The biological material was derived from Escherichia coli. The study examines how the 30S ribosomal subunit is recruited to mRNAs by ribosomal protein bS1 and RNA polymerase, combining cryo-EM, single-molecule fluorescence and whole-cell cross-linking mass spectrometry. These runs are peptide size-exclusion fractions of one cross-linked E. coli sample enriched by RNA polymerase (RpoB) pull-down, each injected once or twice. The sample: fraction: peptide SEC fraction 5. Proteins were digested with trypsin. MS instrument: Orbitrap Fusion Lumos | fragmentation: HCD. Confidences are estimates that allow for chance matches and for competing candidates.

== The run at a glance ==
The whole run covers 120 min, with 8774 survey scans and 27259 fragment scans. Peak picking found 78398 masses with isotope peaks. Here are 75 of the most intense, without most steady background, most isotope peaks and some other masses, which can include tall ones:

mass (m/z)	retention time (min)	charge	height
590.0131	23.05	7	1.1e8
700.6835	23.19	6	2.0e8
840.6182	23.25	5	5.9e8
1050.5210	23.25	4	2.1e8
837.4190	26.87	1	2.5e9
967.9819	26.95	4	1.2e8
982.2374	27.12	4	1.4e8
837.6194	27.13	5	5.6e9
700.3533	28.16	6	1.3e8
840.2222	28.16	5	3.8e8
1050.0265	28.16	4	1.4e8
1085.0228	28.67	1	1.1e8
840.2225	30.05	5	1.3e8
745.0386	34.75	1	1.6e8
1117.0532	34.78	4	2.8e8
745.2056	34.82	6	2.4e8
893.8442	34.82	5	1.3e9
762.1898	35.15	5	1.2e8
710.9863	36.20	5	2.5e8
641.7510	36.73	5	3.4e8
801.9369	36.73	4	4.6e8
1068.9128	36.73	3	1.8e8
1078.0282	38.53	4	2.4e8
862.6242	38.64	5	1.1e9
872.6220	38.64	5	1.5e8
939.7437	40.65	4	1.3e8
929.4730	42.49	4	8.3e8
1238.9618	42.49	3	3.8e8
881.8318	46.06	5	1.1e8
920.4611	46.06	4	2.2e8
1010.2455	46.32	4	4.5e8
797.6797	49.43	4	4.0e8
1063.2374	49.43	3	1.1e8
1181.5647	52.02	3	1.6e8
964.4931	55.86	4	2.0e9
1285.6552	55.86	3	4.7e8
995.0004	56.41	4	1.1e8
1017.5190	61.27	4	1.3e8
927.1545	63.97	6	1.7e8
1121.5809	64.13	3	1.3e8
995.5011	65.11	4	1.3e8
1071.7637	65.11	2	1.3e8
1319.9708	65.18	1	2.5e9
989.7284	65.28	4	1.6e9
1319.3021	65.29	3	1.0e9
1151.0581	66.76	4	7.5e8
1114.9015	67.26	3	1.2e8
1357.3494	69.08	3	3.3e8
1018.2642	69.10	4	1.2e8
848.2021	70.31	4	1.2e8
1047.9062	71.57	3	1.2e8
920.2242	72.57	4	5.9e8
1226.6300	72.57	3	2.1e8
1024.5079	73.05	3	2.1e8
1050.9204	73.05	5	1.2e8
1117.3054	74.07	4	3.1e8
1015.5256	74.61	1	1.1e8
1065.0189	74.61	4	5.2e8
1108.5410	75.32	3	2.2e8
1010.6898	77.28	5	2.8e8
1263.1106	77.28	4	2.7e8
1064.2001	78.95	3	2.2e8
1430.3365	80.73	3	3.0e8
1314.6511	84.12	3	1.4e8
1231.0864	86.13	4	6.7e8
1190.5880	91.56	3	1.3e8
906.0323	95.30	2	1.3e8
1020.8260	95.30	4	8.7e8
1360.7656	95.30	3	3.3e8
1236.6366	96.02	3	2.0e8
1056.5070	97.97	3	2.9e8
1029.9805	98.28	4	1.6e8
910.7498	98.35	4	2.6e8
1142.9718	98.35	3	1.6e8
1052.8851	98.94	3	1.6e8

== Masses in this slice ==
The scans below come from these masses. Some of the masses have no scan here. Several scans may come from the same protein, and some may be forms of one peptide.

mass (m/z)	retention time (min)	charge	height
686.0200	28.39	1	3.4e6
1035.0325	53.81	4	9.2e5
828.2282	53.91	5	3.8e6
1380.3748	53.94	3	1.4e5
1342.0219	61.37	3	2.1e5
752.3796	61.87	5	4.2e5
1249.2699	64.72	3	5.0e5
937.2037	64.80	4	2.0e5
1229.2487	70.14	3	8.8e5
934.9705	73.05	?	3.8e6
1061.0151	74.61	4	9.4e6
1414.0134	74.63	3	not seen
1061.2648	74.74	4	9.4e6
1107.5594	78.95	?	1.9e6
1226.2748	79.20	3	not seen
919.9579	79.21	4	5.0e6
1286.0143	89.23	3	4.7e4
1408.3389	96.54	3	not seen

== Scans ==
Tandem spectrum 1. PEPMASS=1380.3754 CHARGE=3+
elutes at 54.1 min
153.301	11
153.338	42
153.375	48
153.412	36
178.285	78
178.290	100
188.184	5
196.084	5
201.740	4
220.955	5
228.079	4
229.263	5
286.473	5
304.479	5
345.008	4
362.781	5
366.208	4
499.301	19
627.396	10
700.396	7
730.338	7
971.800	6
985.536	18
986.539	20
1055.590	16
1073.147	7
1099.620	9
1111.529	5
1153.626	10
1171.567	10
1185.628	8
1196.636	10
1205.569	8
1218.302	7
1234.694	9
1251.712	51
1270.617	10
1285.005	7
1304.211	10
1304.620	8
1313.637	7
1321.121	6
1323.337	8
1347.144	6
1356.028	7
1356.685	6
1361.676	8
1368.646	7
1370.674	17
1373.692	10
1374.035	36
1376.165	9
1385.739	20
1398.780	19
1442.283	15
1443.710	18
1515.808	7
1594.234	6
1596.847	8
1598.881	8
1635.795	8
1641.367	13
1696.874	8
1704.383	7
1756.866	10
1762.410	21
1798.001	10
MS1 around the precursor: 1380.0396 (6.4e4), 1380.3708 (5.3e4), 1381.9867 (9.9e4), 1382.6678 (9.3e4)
Interpreted peaks:
1251.71 → y11
1374.04 → precursor-H2O^3+
1762.41 → y30^2+
1385.74 → y24^2+
1398.78 → y12
499.30 → y4
1370.67 → b24^2+
1055.59 → y9
1442.28 → y25^2+
1153.63 → y20^2+
1270.62 → b22^2+
1798.00 → y16
1304.21 → y23^2+
627.40 → y5
1234.69 → y11-NH3
1361.68 → b24-H2O^2+
1323.34 → y34^3+
1598.88 → y14
1515.81 → y26^2+
1368.65 → b12
730.34 → b7
Proposed sequence: GLDSNKDQSYFLYTLSHEQ[Deamidated]IAQSLFPVGELEKPQVR at M+1
Assignment confidence: moderate
Other possibilities: GLDSNKDQSYFLYTLSHEQIAQSLFPVGELEKPQVR at M+2 (very low); GLDSNKDQSYFLYTLSHEQIAQ[Deamidated]SLFPVGELEKPQVR at M+1 (very low)

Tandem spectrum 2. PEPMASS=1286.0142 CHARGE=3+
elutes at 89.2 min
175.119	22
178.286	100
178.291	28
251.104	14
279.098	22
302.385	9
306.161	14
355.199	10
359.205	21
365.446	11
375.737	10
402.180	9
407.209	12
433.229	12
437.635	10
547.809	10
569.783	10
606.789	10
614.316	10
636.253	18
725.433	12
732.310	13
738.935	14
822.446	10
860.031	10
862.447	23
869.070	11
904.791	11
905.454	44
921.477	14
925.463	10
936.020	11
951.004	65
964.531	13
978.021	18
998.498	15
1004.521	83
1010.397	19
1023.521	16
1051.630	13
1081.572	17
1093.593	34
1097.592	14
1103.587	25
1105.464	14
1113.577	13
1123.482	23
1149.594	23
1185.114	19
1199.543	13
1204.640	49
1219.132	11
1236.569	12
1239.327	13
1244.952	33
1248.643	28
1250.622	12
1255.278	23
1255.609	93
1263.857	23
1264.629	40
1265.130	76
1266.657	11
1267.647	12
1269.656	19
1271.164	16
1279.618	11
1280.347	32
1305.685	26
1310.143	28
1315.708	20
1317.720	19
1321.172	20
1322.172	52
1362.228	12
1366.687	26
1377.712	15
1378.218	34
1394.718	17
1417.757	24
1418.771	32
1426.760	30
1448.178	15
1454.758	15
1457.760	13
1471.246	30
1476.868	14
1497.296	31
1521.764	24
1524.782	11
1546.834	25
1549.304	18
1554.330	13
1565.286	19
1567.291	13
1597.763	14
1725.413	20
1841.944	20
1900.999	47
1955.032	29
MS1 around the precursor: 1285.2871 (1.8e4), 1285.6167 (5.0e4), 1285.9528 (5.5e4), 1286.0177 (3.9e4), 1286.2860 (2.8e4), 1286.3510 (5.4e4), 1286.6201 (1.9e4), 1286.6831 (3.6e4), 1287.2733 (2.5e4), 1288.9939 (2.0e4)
Interpreted peaks:
1004.52 → y8
951.00 → y16^2+
1204.64 → y10
1901.00 → y16
905.45 → y7
1418.77 → y12
1497.30 → y26^2+
1955.03 → b17
1103.59 → y9
1546.83 → y13
1417.76 → b25-NH3^2+
862.45 → b7
175.12 → y1
1315.71 → b11
1841.94 → b16
1269.66 → b22^2+
1317.72 → y11
978.02 → b17^2+
921.48 → b16^2+
306.16 → y2
1113.58 → y19-NH3^2+
407.21 → y3
1219.13 → b21^2+
355.20 → int PEK
Proposed sequence: LTSNFWLPEKVPLSNDIPAWQTLTVVEQQLTMR at M+1
Assignment confidence: high
Other possibilities: n/a

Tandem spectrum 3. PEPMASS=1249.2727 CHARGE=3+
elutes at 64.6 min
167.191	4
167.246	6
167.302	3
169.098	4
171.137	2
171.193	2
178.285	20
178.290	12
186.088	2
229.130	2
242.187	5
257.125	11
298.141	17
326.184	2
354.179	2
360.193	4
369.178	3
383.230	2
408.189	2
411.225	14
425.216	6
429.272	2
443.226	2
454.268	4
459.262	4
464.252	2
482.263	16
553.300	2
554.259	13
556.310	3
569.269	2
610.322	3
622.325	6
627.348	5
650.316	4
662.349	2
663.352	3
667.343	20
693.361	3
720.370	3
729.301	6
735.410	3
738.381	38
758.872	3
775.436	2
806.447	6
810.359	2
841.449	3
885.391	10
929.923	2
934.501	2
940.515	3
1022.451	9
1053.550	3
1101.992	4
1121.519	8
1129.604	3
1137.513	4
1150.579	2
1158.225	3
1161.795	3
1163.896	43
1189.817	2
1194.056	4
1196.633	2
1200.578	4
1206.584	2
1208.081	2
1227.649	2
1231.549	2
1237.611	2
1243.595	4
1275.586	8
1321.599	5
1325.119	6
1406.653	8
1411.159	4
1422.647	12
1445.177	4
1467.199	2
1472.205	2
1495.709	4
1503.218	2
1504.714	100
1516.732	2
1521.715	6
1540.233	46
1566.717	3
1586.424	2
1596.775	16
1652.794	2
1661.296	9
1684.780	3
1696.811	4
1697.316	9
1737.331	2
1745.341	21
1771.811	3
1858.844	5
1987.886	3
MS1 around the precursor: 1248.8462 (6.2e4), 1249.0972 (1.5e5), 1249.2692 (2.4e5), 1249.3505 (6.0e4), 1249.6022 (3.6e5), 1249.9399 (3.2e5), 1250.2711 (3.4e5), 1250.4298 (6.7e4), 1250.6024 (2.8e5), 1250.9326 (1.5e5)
Interpreted peaks:
1504.71 → y28^2+
1540.23 → y29^2+
1163.90 → y33^3+
738.38 → b8
1745.34 → y33^2+
667.34 → b7
298.14 → int PAE
482.26 → int PAELA
1596.78 → y30^2+
411.23 → int PAEL
554.26 → b6
1422.65 → y14
257.13 → b3
885.39 → y9
1697.32 → y32^2+ 13C
1022.45 → y10
1661.30 → y31^2+
1406.65 → y26^2+
1121.52 → y11
1275.59 → y24^2+
1521.72 → y15
1325.12 → y25^2+
622.33 → int PVYVY
729.30 → y7
425.22 → b5
1321.60 → y13
1858.84 → y18
1243.60 → precursor-NH3^3+
1194.06 → y23^2+
169.10 → int PA
360.19 → int PVY
1495.71 → y28-H2O^2+
1101.99 → y21^2+
650.32 → b7-NH3
459.26 → int PVYV
1696.81 → y32^2+
1137.51 → y22^2+
720.37 → b8-H2O
1684.78 → y16
735.41 → int PVYVYL
1771.81 → y17
1987.89 → y19
569.27 → y6
408.19 → b5-NH3
229.13 → a3
186.09 → int GQ
354.18 → b4
934.50 → b10
810.36 → y8-H2O
929.92 → y18^2+
1196.63 → b12
326.18 → y3
1206.58 → y34^3+
1652.79 → y31-NH3^2+
Proposed sequence: AGQPAELAPVYVYLASQESSYVTAEVHGVC[Carbamidomethyl]GGEHLG
Assignment confidence: very high
Other possibilities: n/a

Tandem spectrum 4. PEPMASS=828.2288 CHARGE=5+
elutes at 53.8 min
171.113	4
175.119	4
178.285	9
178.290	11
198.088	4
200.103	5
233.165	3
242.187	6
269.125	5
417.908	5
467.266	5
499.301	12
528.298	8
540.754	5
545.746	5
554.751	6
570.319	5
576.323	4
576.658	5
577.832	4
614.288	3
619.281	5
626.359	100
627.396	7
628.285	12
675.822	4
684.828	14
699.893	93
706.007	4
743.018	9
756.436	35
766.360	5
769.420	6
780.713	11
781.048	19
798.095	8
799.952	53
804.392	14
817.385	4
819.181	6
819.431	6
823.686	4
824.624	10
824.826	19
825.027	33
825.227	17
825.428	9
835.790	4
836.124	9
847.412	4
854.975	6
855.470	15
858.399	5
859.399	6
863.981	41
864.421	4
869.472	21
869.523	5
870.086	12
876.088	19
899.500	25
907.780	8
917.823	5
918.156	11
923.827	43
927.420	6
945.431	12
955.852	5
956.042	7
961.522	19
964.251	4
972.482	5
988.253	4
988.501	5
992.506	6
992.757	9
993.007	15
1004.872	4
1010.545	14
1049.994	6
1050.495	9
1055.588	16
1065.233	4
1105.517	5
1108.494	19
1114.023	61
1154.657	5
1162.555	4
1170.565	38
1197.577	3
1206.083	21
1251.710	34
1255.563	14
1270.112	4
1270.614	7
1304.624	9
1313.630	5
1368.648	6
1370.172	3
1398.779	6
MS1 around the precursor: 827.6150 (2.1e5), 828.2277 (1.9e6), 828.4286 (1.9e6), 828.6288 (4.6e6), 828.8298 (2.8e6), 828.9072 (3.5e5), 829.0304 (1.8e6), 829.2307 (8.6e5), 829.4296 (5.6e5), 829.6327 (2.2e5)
Interpreted peaks:
626.36 → y11^2+
699.89 → y12^2+
1114.02 → b19^2+
799.95 → y14^2+
923.83 → y24^3+
863.98 → y15^2+
1170.57 → b20^2+
756.44 → y6
1251.71 → y11
825.03 → precursor-NH3^5+ 13C
899.50 → y16^2+
1206.08 → b21^2+
869.47 → y23^3+
876.09 → b23^3+
1108.49 → b10
961.52 → y25^3+
824.83 → precursor-NH3^5+
781.05 → b20^3+ 13C
825.23 → precursor-NH3^5+ 13C2
1055.59 → y9
855.47 → y15-NH3^2+
684.83 → b12^2+
804.39 → b21^3+
1255.56 → b11
1010.55 → y26^3+
499.30 → y4
628.29 → b11^2+
945.43 → b9
780.71 → b20^3+
824.62 → precursor-H2O^5+
825.43 → precursor-NH3^5+ 13C3
1304.62 → b23-H2O^2+
743.02 → b19^3+
836.12 → y22^3+ 13C
1050.50 → b18^2+ 13C
528.30 → y9^2+
798.10 → y21^3+
956.04 → y17^2+
627.40 → y5
1270.61 → b22^2+ 13C
927.42 → b9-H2O
554.75 → b10^2+
854.98 → y15-H2O^2+
1368.65 → b12
1398.78 → y12
1049.99 → b18^2+
417.91 → y11^3+
200.10 → int AQ
1154.66 → y10
576.66 → y15^3+ 13C
766.36 → b13^2+
869.52 → y7
1105.52 → b19-NH3^2+
1313.63 → b23^2+
619.28 → b11-H2O^2+
545.75 → b10-H2O^2+
858.40 → b8
577.83 → y10^2+
835.79 → y22^3+
1270.11 → b22^2+
175.12 → y1
576.32 → y15^3+
675.82 → b12-H2O^2+
864.42 → b15-H2O^2+
171.11 → b2
1197.58 → b21-NH3^2+
1370.17 → b24^2+
Proposed sequence: GLDSNKDQSYFLYTLSHEQIAQSLFPVGELEKPQVR
Assignment confidence: very high
Other possibilities: n/a

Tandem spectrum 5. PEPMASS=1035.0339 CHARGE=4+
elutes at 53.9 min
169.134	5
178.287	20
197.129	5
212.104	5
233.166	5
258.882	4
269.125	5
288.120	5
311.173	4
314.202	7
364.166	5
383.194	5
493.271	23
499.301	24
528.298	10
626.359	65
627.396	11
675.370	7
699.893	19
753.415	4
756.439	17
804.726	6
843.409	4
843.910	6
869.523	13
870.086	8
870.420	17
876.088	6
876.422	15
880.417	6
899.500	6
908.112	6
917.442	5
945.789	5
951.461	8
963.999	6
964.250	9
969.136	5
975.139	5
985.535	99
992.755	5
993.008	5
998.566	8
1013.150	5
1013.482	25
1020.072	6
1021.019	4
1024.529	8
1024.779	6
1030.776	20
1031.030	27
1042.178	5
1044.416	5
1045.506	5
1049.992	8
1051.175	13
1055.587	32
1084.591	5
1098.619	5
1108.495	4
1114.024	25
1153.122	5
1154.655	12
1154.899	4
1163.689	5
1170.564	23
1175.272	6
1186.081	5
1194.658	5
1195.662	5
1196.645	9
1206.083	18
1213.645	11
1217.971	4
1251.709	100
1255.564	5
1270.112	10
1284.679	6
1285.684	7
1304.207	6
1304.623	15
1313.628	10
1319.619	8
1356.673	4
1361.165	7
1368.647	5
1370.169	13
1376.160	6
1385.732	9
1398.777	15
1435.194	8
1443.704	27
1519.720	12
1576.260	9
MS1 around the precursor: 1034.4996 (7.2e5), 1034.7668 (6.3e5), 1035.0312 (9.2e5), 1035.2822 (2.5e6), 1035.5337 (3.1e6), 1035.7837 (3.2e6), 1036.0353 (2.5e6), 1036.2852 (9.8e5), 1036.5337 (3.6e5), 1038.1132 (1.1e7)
The same neutral mass as scan 4, in a different charge state and at about the same time. The peaks in common include scan 4's y9, y9^2+, y10, y11, y11^2+, y12, y12^2+ and y16^2+.
Interpreted peaks:
1251.71 → y11
626.36 → y11^2+
1055.59 → y9
1031.03 → precursor-NH3^4+ 13C
1443.70 → b25^2+
1114.02 → b19^2+
499.30 → y4
1170.56 → b20^2+
1030.78 → precursor-NH3^4+
699.89 → y12^2+
1206.08 → b21^2+
756.44 → y6
1398.78 → y12
1304.62 → b23-H2O^2+
876.42 → b23^3+ 13C
1370.17 → b24^2+
869.52 → y7
1154.66 → y10
627.40 → y5
1313.63 → b23^2+
528.30 → y9^2+
1270.11 → b22^2+
1196.65 → y21^2+
1049.99 → b18^2+
1435.19 → b25-NH3^2+
998.57 → y8
1361.17 → b24-H2O^2+
314.20 → y5^2+
876.09 → b23^3+
899.50 → y16^2+
1020.07 → y18^2+
169.13 → int PV-CO
1153.12 → y20^2+
1084.59 → y19^2+
1255.56 → b11
383.19 → int PVGE
197.13 → int PV
1368.65 → b12
1108.50 → b10
Proposed sequence: GLDSNKDQSYFLYTLSHEQIAQSLFPVGELEKPQVR
Assignment confidence: very high
Other possibilities: n/a

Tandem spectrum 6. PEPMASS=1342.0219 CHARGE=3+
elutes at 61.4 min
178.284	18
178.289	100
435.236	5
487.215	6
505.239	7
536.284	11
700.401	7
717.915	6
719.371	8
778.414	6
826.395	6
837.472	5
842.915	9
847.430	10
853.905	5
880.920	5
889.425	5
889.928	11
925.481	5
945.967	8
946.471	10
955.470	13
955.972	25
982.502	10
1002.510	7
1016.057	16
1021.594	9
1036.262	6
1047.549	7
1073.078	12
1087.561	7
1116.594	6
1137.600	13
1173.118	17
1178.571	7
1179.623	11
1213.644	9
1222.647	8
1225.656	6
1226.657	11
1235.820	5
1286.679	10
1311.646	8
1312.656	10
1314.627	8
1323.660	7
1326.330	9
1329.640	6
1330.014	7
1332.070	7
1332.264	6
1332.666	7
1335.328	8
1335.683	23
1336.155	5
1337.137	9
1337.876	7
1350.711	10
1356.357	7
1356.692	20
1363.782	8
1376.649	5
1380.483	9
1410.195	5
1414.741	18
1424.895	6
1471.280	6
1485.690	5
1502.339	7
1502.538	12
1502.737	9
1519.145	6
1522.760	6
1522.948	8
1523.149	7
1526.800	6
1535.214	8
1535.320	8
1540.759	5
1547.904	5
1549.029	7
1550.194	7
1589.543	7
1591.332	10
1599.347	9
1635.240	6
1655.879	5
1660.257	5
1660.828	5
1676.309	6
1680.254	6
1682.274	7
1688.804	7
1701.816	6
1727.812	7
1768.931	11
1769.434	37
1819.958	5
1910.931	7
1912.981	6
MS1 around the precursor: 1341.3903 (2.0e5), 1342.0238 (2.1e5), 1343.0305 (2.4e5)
Interpreted peaks:
1769.43 → y32^2+ 13C
1335.68 → precursor-H2O^3+
1414.74 → y26^2+
1173.12 → y22^2+
1016.06 → y19^2+
1137.60 → y21^2+
1073.08 → y20^2+
1768.93 → y32^2+
1286.68 → y24^2+
1350.71 → y25^2+
1021.59 → y9
1599.35 → y29^2+
1213.64 → y23-H2O^2+
1535.32 → y28^2+
1222.65 → y23^2+
1363.78 → y12
1323.66 → b12
1178.57 → b11-NH3
826.40 → b8
1471.28 → y27^2+
1526.80 → y28-NH3^2+
487.22 → b5
717.92 → y13^2+
1655.88 → y30^2+
837.47 → y7
1547.90 → y14
1660.83 → b15-H2O
Proposed sequence: QAADTPEIQQLQQQVAENPEDAALATQLALQLHQVGR at M+1
Assignment confidence: moderate
Other possibilities: Q[Deamidated]AADTPEIQQLQQQVAENPEDAALATQLALQLHQVGR (very low); QAADTPEIQ[Deamidated]QLQQQVAENPEDAALATQLALQLHQVGR (very low)

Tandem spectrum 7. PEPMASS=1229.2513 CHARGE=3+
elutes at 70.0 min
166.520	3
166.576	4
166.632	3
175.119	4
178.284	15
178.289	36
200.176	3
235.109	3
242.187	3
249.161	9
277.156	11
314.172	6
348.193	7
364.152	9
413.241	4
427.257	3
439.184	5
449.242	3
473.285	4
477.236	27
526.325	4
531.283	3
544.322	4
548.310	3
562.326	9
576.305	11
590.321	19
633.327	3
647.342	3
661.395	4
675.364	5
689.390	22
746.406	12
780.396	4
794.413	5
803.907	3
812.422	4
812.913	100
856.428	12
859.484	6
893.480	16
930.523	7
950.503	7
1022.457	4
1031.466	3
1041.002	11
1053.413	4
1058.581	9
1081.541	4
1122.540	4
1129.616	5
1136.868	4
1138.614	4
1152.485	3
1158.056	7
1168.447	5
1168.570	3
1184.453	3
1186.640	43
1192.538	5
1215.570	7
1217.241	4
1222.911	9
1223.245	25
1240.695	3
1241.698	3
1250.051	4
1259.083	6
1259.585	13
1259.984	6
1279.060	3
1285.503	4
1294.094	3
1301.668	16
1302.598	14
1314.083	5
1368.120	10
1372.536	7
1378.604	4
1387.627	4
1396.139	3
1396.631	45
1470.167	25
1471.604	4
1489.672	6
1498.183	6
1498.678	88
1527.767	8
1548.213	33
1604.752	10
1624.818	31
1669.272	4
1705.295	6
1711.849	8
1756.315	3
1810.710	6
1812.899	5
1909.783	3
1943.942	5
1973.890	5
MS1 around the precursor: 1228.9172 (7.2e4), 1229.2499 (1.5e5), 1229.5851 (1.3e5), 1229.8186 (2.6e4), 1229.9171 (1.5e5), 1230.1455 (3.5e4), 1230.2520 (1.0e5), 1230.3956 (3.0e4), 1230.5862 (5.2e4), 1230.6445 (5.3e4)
Interpreted peaks:
1186.64 → y13
477.24 → b4
1223.25 → precursor-H2O^3+
689.39 → b6
590.32 → b5
893.48 → b8
1259.59 → y25^2+
746.41 → b7
277.16 → b2
364.15 → int YAE
1058.58 → y11
249.16 → a2
562.33 → a5
950.50 → b9
348.19 → b3
930.52 → y9
314.17 → int AEL
1705.30 → y34^2+
859.48 → y8
1129.62 → y12
675.36 → y6
812.42 → y17^2+
1378.60 → b27^2+
413.24 → int AELV
661.40 → a6
544.32 → y5
1081.54 → b10
175.12 → y1
473.29 → y4
1279.06 → b24^2+
449.24 → a4
1294.09 → y26-H2O^2+
1168.57 → b11
1756.32 → b35^2+
803.91 → y17-NH3^2+
Proposed sequence: IYAELVGFGMSSDAYHM[Oxidation]SSPPENGAGAALAMANALR
Assignment confidence: moderate
Other possibilities: n/a

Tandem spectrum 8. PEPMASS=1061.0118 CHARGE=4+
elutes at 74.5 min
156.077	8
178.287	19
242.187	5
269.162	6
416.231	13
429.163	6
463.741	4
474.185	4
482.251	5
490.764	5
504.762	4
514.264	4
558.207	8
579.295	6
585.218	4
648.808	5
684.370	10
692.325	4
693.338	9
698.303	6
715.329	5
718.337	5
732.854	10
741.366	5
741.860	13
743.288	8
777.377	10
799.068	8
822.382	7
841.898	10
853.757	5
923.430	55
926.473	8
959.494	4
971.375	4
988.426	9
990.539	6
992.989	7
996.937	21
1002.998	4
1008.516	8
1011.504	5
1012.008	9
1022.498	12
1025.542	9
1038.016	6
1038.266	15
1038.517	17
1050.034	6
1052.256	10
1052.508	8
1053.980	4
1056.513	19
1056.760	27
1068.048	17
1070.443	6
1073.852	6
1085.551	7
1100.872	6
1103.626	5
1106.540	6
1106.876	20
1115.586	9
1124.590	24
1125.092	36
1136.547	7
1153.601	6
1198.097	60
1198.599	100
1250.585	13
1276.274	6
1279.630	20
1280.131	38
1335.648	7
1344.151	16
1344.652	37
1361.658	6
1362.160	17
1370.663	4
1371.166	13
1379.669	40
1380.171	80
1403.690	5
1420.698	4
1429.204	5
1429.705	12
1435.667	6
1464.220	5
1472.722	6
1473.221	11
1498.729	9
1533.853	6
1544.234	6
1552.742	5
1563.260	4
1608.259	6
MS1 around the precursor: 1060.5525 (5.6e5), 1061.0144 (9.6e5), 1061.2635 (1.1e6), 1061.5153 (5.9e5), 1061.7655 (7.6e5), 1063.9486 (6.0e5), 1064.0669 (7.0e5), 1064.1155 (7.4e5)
Interpreted peaks:
923.43 → y7
1125.09 → b20^2+ 13C
1056.76 → precursor-NH3^4+ 13C
1124.59 → b20^2+
996.94 → y17^2+
1056.51 → precursor-NH3^4+
1068.05 → b19^2+
1250.59 → y10
416.23 → y3
1022.50 → y8
1115.59 → b20-H2O^2+
988.43 → y17-NH3^2+
693.34 → y5
1012.01 → b18^2+ 13C
156.08 → y1
558.21 → int PTDDE
1136.55 → y9
822.38 → y6
579.30 → y4
429.16 → int PTDD
1544.23 → b28-NH3^2+
698.30 → b6-NH3
269.16 → y2
1435.67 → y12
715.33 → b6
718.34 → y12^2+
1011.50 → b18^2+
1552.74 → b28^2+
1003.00 → b18-NH3^2+
474.19 → b4
585.22 → b5-NH3
1370.66 → b12-NH3
Proposed sequence: QSEEQISMVILEANAHQLLLPTDDEGQNNVTENYFLH at M+1
Assignment confidence: high
Other possibilities: n/a

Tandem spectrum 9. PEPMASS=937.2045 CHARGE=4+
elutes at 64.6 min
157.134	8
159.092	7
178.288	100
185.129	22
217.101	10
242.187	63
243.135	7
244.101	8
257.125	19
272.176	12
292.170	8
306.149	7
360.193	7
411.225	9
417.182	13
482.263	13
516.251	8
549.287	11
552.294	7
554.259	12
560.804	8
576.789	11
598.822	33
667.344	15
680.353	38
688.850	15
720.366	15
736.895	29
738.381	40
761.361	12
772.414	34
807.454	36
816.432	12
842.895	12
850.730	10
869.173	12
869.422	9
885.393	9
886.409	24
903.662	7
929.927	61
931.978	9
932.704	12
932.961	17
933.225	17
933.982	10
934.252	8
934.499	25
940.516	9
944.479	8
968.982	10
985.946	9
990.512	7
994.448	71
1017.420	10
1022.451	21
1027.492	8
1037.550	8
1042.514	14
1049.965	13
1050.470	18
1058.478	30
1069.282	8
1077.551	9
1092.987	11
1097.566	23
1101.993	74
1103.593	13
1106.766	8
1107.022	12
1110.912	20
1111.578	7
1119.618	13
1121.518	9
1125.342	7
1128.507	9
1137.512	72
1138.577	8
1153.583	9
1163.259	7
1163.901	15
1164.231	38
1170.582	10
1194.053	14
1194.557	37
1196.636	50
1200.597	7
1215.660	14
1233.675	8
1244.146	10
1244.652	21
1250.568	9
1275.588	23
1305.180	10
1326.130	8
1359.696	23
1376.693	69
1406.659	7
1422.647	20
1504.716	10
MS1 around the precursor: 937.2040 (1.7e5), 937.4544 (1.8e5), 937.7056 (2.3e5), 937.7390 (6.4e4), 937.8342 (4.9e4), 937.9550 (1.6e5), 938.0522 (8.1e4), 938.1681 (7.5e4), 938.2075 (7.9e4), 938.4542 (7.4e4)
The same neutral mass as scan 3, at another charge and at about the same time. Recurring here: scan 3's y18^2+, y21^2+, y22^2+, y23^2+, y24^2+, y26^2+, y28^2+ and y33^3+.
Interpreted peaks:
1101.99 → y21^2+
1137.51 → y22^2+
994.45 → y19^2+
929.93 → y18^2+
1196.64 → b12
738.38 → b8
1164.23 → y33^3+ 13C
1194.56 → y23^2+ 13C
1058.48 → y20^2+
934.50 → b10
886.41 → y17^2+
1275.59 → y24^2+
1359.70 → b13
1097.57 → b11
185.13 → int LA
1022.45 → y10
1422.65 → y14
257.13 → b3
1050.47 → y20-NH3^2+ 13C
932.96 → precursor-H2O^4+ 13C
1163.90 → y33^3+
667.34 → b7
720.37 → b8-H2O
1194.05 → y23^2+
482.26 → int PAELA
1049.97 → y20-NH3^2+
842.90 → y16^2+
761.36 → y15^2+
554.26 → b6
932.70 → precursor-H2O^4+
1092.99 → y21-H2O^2+
850.73 → y24^3+
1504.72 → y28^2+
885.39 → y9
1250.57 → y12
1128.51 → y22-H2O^2+
411.23 → int PAEL
1121.52 → y11
157.13 → int LA-CO
243.14 → int EL
360.19 → int PVY
1406.66 → y26^2+
Proposed sequence: AGQPAELAPVYVYLASQESSYVTAEVHGVC[Carbamidomethyl]GGEHLG
Assignment confidence: very high
Other possibilities: n/a

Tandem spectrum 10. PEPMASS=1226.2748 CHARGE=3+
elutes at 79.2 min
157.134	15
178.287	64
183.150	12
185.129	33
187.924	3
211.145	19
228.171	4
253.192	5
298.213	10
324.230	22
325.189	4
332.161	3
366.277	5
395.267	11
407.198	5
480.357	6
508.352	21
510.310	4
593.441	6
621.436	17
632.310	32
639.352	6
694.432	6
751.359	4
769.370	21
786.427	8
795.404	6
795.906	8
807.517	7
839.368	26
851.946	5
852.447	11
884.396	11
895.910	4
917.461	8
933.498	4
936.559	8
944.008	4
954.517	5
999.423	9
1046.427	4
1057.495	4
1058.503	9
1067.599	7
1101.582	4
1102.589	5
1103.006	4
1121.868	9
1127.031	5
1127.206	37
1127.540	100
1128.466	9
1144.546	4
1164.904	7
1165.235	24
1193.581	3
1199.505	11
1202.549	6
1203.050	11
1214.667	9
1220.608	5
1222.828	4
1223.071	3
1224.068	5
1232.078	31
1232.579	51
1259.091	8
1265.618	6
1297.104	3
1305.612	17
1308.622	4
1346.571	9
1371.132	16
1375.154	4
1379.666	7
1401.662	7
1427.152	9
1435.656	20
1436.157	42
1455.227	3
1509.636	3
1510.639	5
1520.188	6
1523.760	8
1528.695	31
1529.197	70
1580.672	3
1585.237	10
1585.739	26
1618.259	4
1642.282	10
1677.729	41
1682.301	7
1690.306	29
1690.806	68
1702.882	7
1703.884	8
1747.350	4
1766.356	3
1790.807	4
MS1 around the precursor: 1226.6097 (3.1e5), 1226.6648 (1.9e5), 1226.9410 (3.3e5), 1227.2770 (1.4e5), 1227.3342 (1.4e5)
Interpreted peaks:
1127.54 → y28^3+ 13C
1529.20 → y25^2+ 13C
1690.81 → y28^2+ 13C
1232.58 → y21^2+ 13C
1436.16 → y24^2+ 13C
1677.73 → y14
1127.21 → y28^3+
185.13 → b2
632.31 → y5
1528.70 → y25^2+
1232.08 → y21^2+
1690.31 → y28^2+
839.37 → y14^2+
1585.74 → y26^2+ 13C
1165.24 → y29^3+ 13C
324.23 → int LLP
508.35 → b5
769.37 → y6
1435.66 → y24^2+
621.44 → b6
1305.61 → y22^2+
1371.13 → y23^2+
157.13 → a2
1199.51 → y10
395.27 → b4
884.40 → y7
298.21 → b3
1585.24 → y26^2+
1346.57 → y11
1427.15 → y24-NH3^2+
1128.47 → y9
1214.67 → b10
999.42 → y8
936.56 → b8
807.52 → b7
1164.90 → y29^3+
1067.60 → b9
639.35 → int PLLWE
480.36 → a5
1520.19 → y25-NH3^2+
593.44 → a6
1220.61 → precursor-NH3^3+
1510.64 → y12 13C
407.20 → y3
510.31 → int PLLW
895.91 → y15^2+
751.36 → y6-H2O
1790.81 → y15
325.19 → int PNL
944.01 → b16^2+
1223.07 → y21-H2O^2+
1509.64 → y12
332.16 → int PAY
1297.10 → y22-NH3^2+
1580.67 → y13
Proposed sequence: ALLPLLWEMFPNHPNLLPAYFAEDDHPQMEK
Assignment confidence: very high
Other possibilities: n/a

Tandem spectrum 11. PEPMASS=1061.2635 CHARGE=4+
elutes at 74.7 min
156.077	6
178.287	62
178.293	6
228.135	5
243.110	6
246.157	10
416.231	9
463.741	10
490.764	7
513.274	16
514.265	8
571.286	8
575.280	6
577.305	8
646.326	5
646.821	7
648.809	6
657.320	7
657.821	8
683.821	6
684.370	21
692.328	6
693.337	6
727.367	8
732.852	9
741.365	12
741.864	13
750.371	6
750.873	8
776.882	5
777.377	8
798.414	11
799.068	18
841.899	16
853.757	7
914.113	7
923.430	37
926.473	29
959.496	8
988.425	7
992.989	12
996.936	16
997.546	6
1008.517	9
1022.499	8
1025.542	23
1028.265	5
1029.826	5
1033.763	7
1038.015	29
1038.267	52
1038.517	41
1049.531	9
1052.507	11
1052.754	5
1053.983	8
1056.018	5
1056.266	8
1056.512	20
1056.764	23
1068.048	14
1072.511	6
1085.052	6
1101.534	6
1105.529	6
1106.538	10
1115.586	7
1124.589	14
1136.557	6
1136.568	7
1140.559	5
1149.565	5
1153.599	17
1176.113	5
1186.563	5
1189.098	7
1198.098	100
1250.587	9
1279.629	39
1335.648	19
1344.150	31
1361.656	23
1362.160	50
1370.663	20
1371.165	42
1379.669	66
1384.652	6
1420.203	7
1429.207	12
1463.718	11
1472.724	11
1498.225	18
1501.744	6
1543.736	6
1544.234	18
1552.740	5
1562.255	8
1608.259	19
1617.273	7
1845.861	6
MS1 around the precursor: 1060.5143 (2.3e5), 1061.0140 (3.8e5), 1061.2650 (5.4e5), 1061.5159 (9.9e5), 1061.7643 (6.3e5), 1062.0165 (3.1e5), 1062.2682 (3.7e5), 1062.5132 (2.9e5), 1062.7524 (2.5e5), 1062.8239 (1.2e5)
Interpreted peaks:
923.43 → y7
1056.76 → precursor-NH3^4+ 13C
1056.51 → precursor-NH3^4+
1370.66 → b12-NH3
1544.23 → b28-NH3^2+
996.94 → y17^2+
1068.05 → b19^2+
1124.59 → b20^2+
416.23 → y3
1250.59 → y10
1056.27 → precursor-H2O^4+
1022.50 → y8
1115.59 → b20-H2O^2+
988.43 → y17-NH3^2+
693.34 → y5
1543.74 → b28-H2O^2+
156.08 → y1
1552.74 → b28^2+
Proposed sequence: QSEEQISMVILEANAHQLLLPTDDEGQNNVTENYFLH at M+2
Assignment confidence: high
Other possibilities: n/a

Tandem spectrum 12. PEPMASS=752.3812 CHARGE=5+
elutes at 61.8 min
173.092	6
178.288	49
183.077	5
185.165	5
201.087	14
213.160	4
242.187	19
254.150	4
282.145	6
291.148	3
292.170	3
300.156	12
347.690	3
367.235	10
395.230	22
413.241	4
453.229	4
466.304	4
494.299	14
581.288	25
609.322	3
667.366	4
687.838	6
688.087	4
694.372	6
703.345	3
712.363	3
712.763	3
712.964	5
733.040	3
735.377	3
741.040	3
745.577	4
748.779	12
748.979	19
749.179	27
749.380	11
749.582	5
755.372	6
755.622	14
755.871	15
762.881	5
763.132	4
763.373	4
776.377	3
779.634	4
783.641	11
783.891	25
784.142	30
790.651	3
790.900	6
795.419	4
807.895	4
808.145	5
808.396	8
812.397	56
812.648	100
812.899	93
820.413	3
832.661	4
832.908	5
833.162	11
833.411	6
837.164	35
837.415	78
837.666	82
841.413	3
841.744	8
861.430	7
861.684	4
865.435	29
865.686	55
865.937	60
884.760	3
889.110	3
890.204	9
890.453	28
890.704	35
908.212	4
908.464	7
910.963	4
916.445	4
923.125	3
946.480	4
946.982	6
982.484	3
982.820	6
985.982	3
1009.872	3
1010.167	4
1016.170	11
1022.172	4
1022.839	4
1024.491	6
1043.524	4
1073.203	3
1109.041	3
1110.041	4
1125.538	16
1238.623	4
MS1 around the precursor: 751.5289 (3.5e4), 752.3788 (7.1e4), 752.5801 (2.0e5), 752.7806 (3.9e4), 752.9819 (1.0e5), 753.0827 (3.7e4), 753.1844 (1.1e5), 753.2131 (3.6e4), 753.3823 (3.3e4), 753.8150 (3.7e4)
Interpreted peaks:
865.94 → b16^2+ 13C
812.40 → y22^3+
865.44 → b16^2+
749.18 → precursor-NH3^5+ 13C
581.29 → y5
395.23 → b4-H2O
748.98 → precursor-NH3^5+
1125.54 → y10
494.30 → b5-H2O
201.09 → b2
300.16 → b3
748.78 → precursor-H2O^5+
749.38 → precursor-NH3^5+ 13C2
841.74 → y23^3+ 13C
861.43 → y15^2+
173.09 → a2
694.37 → y6
282.15 → b3-H2O
946.98 → y17^2+ 13C
1024.49 → y9
749.58 → precursor-NH3^5+ 13C3
183.08 → b2-H2O
916.45 → y25^3+
1238.62 → y11
946.48 → y17^2+
795.42 → y7
1043.52 → y19^2+
763.37 → y21^3+
910.96 → y16^2+
453.23 → y3
413.24 → b4
1022.17 → b28^3+
291.15 → y5^2+
347.69 → y6^2+
841.41 → y23^3+
712.36 → y32^5+
1109.04 → y20^2+
609.32 → b6-H2O
Proposed sequence: EAVLVDIRDPQSFAMGHAVQAFHLTNDTLGAFMR
Assignment confidence: very high
Other possibilities: n/a

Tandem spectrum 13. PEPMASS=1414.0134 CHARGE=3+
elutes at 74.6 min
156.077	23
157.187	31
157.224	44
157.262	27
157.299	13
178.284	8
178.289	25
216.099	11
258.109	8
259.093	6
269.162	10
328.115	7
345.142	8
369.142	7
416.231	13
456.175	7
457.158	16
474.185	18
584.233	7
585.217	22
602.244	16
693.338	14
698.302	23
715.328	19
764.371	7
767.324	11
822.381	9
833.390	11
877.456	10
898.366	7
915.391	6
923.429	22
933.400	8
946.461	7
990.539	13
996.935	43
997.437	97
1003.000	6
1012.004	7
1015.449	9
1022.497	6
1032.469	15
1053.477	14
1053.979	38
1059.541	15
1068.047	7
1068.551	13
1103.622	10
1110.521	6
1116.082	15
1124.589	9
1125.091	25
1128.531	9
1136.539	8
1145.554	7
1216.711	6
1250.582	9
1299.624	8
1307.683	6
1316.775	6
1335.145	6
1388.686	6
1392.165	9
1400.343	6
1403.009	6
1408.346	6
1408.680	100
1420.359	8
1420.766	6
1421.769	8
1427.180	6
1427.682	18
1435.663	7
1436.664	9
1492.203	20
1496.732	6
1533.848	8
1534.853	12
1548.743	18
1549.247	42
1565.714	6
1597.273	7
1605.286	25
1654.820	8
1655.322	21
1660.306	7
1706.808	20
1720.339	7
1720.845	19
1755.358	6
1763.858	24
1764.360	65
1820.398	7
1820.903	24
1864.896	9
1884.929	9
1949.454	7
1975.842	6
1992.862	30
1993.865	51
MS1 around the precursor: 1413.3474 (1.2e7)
Interpreted peaks:
997.44 → y17^2+ 13C
1993.87 → y17 13C
996.94 → y17^2+
1992.86 → y17
156.08 → y1
698.30 → b6-NH3
923.43 → y7
585.22 → b5-NH3
715.33 → b6
474.19 → b4
1427.68 → y25^2+ 13C
457.16 → b4-NH3
602.24 → b5
1116.08 → b20-NH3^2+
1059.54 → b19-NH3^2+
1032.47 → b9
1053.48 → y18^2+
693.34 → y5
416.23 → y3
1068.55 → b19^2+ 13C
216.10 → b2
269.16 → y2
1128.53 → b10-NH3
822.38 → y6
1250.58 → y10
1436.66 → y12 13C
1015.45 → b9-NH3
1124.59 → b20^2+
933.40 → b8
1136.54 → y9
345.14 → b3
1068.05 → b19^2+
456.18 → b4-H2O
584.23 → b5-H2O
1435.66 → y12
328.12 → b3-NH3
1145.55 → b10
1003.00 → b18-NH3^2+
1022.50 → y8
1408.35 → precursor-NH3^3+
1975.84 → y17-NH3
915.39 → b8-H2O
1427.18 → y25^2+
Proposed sequence: QSEEQISMVILEANAHQLLLPTDDEGQNNVTENYFLH
Assignment confidence: very high
Other possibilities: n/a

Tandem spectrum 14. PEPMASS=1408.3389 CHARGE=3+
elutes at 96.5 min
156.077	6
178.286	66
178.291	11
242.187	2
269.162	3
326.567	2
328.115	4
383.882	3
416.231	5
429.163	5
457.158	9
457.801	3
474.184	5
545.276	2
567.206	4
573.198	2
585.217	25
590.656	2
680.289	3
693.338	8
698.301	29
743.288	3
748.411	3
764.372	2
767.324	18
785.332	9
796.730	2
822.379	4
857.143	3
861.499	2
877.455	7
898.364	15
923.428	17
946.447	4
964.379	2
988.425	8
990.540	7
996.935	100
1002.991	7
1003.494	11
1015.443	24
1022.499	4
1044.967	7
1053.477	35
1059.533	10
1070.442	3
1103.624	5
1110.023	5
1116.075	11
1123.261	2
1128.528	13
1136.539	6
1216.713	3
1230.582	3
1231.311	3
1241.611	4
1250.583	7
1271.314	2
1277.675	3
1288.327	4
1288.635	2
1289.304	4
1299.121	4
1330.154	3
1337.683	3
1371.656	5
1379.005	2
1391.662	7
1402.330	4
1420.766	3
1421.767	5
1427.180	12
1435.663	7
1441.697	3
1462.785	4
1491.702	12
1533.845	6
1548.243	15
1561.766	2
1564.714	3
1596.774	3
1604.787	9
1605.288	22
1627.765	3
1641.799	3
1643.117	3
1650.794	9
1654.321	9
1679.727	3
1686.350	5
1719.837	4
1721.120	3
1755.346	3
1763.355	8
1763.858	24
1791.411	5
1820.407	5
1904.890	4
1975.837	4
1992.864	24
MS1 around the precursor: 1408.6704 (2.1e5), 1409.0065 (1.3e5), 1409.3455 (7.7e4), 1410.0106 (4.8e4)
Compared with scan 13, the neutral mass is about 17.02 Da lighter. Recurring here: that scan's y8, y9, y10, y12, y17, y17^2+, y18^2+ and y25^2+. Shifted by that mass: scan 13's b3 to 328.12, b4 to 457.16, b5 to 585.22, b6 to 698.30, b9 to 1015.44.
Interpreted peaks:
996.94 → y17^2+
1053.48 → y18^2+
698.30 → b6
585.22 → b5
1992.86 → y17
1763.86 → y31^2+ 13C
1015.44 → b9
1605.29 → y28^2+ 13C
767.32 → b7-H2O
923.43 → y7
898.36 → b8-H2O
1548.24 → y27^2+
1128.53 → b10
1427.18 → y25^2+
1491.70 → y26^2+
1116.08 → b20^2+
1003.49 → b18^2+ 13C
1059.53 → b19^2+
1654.32 → y29^2+
1650.79 → b30^2+
1604.79 → y28^2+
457.16 → b4
785.33 → b7
988.43 → y17-NH3^2+
1763.36 → y31^2+
693.34 → y5
1250.58 → y10
1435.66 → y12
1002.99 → b18^2+
1044.97 → y18-NH3^2+
1391.66 → y24^2+
156.08 → y1
1136.54 → y9
1110.02 → y19^2+
474.18 → int SEEQ
416.23 → y3
429.16 → a4
946.45 → b17^2+
822.38 → y6
1719.84 → y30^2+
567.21 → b5-H2O
1299.12 → y22^2+
1241.61 → b11
1975.84 → y17-NH3
328.12 → b3
1022.50 → y8
1402.33 → precursor-H2O^3+
1564.71 → y13
1441.70 → b13
1679.73 → y14
680.29 → b6-H2O
1330.15 → b24^2+
1641.80 → b30-H2O^2+
1230.58 → y21^2+
269.16 → y2
Proposed sequence: [Gln->pyro-Glu]-QSEEQISMVILEANAHQLLLPTDDEGQNNVTENYFLH
Assignment confidence: very high
Other possibilities: n/a

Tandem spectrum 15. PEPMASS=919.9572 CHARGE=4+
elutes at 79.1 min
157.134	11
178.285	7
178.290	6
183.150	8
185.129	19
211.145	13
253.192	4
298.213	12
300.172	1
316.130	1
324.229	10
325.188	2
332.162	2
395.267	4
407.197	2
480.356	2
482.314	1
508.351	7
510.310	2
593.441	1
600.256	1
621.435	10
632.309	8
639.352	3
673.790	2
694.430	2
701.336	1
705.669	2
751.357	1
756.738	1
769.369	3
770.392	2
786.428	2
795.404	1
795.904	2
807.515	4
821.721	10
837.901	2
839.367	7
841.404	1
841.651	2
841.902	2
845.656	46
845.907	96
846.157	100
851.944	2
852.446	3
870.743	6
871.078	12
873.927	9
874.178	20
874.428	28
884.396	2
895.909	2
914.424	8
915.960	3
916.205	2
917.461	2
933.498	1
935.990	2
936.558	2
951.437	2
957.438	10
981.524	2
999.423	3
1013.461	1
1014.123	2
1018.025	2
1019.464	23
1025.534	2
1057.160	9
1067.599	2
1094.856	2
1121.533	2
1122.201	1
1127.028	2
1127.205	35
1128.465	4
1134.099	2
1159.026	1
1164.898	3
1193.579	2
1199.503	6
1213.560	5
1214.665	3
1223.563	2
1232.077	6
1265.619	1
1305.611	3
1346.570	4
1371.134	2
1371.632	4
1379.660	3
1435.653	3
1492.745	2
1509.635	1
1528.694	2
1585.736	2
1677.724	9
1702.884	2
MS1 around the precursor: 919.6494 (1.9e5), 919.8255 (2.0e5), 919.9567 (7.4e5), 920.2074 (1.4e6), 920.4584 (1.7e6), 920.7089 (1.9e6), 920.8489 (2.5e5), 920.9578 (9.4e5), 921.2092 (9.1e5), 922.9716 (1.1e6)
The same neutral mass as scan 10, in a different charge state and at about the same time. The peaks in common include scan 10's y15^2+, y21^2+, y22^2+, y23^2+, y24^2+, y25^2+, y28^3+ and y29^3+.
Interpreted peaks:
846.16 → y28^4+ 13C2
845.91 → y28^4+ 13C
845.66 → y28^4+
1127.21 → y28^3+
874.43 → y29^4+ 13C2
1019.46 → y25^3+
874.18 → y29^4+ 13C
185.13 → b2
298.21 → b3
871.08 → y22^3+ 13C
157.13 → a2
821.72 → y21^3+
324.23 → int LLP
957.44 → y24^3+
621.44 → b6
1677.72 → y14
1057.16 → y26^3+
873.93 → y29^4+
914.42 → y23^3+
632.31 → y5
839.37 → y14^2+
508.35 → b5
1232.08 → y21^2+
1199.50 → y10
870.74 → y22^3+
1128.47 → y9
807.52 → b7
1346.57 → y11
1371.63 → y23^2+ 13C
395.27 → b4
639.35 → int PLLWE
1435.65 → y24^2+
999.42 → y8
769.37 → y6
1164.90 → y29^3+
1214.67 → b10
1305.61 → y22^2+
936.56 → b8
673.79 → y11^2+
325.19 → int PNL
1528.69 → y25^2+
770.39 → int PLLWEM
510.31 → int PLLW
1067.60 → b9
332.16 → int PAY
895.91 → y15^2+
407.20 → y3
1371.13 → y23^2+
884.40 → y7
1094.86 → y27^3+
480.36 → a5
705.67 → y18^3+
1223.56 → y21-NH3^2+
1509.64 → y12
600.26 → y10^2+
593.44 → a6
751.36 → y19^3+
Proposed sequence: ALLPLLWEMFPNHPNLLPAYFAEDDHPQMEK
Assignment confidence: very high
Other possibilities: n/a

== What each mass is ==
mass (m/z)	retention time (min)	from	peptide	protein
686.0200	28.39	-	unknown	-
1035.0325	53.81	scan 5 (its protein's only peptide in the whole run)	GLDSNKDQSYFLYTLSHEQIAQSLFPVGELEKPQVR	mnmA (rests on one peptide)
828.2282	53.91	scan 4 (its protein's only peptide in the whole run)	GLDSNKDQSYFLYTLSHEQIAQSLFPVGELEKPQVR	mnmA (rests on one peptide)
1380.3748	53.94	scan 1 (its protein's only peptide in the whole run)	GLDSNKDQSYFLYTLSHEQ[Deamidated]IAQSLFPVGELEKPQVR at M+1 (uncertain)	mnmA (rests on one peptide)
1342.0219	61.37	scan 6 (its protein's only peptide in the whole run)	QAADTPEIQQLQQQVAENPEDAALATQLALQLHQVGR at M+1 (modification uncertain)	cnoX (rests on one peptide)
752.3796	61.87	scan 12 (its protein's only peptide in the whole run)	EAVLVDIRDPQSFAMGHAVQAFHLTNDTLGAFMR	glpE (rests on one peptide)
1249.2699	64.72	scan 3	AGQPAELAPVYVYLASQESSYVTAEVHGVC[Carbamidomethyl]GGEHLG	yghA
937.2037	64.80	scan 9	AGQPAELAPVYVYLASQESSYVTAEVHGVC[Carbamidomethyl]GGEHLG	yghA
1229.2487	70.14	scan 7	IYAELVGFGMSSDAYHM[Oxidation]SSPPENGAGAALAMANALR (uncertain)	-
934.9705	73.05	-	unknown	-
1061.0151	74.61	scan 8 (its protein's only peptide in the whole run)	QSEEQISMVILEANAHQLLLPTDDEGQNNVTENYFLH at M+1	ybjN (rests on one peptide)
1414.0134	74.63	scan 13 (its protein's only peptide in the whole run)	QSEEQISMVILEANAHQLLLPTDDEGQNNVTENYFLH	ybjN (rests on one peptide)
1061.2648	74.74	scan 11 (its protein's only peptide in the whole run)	QSEEQISMVILEANAHQLLLPTDDEGQNNVTENYFLH at M+2	ybjN (rests on one peptide)
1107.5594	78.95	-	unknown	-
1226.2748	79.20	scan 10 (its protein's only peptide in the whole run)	ALLPLLWEMFPNHPNLLPAYFAEDDHPQMEK	ygiC (rests on one peptide)
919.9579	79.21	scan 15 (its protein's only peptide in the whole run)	ALLPLLWEMFPNHPNLLPAYFAEDDHPQMEK	ygiC (rests on one peptide)
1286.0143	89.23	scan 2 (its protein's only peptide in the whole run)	LTSNFWLPEKVPLSNDIPAWQTLTVVEQQLTMR at M+1	nrdF (rests on one peptide)
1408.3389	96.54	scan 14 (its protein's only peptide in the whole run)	[Gln->pyro-Glu]-QSEEQISMVILEANAHQLLLPTDDEGQNNVTENYFLH	ybjN (rests on one peptide)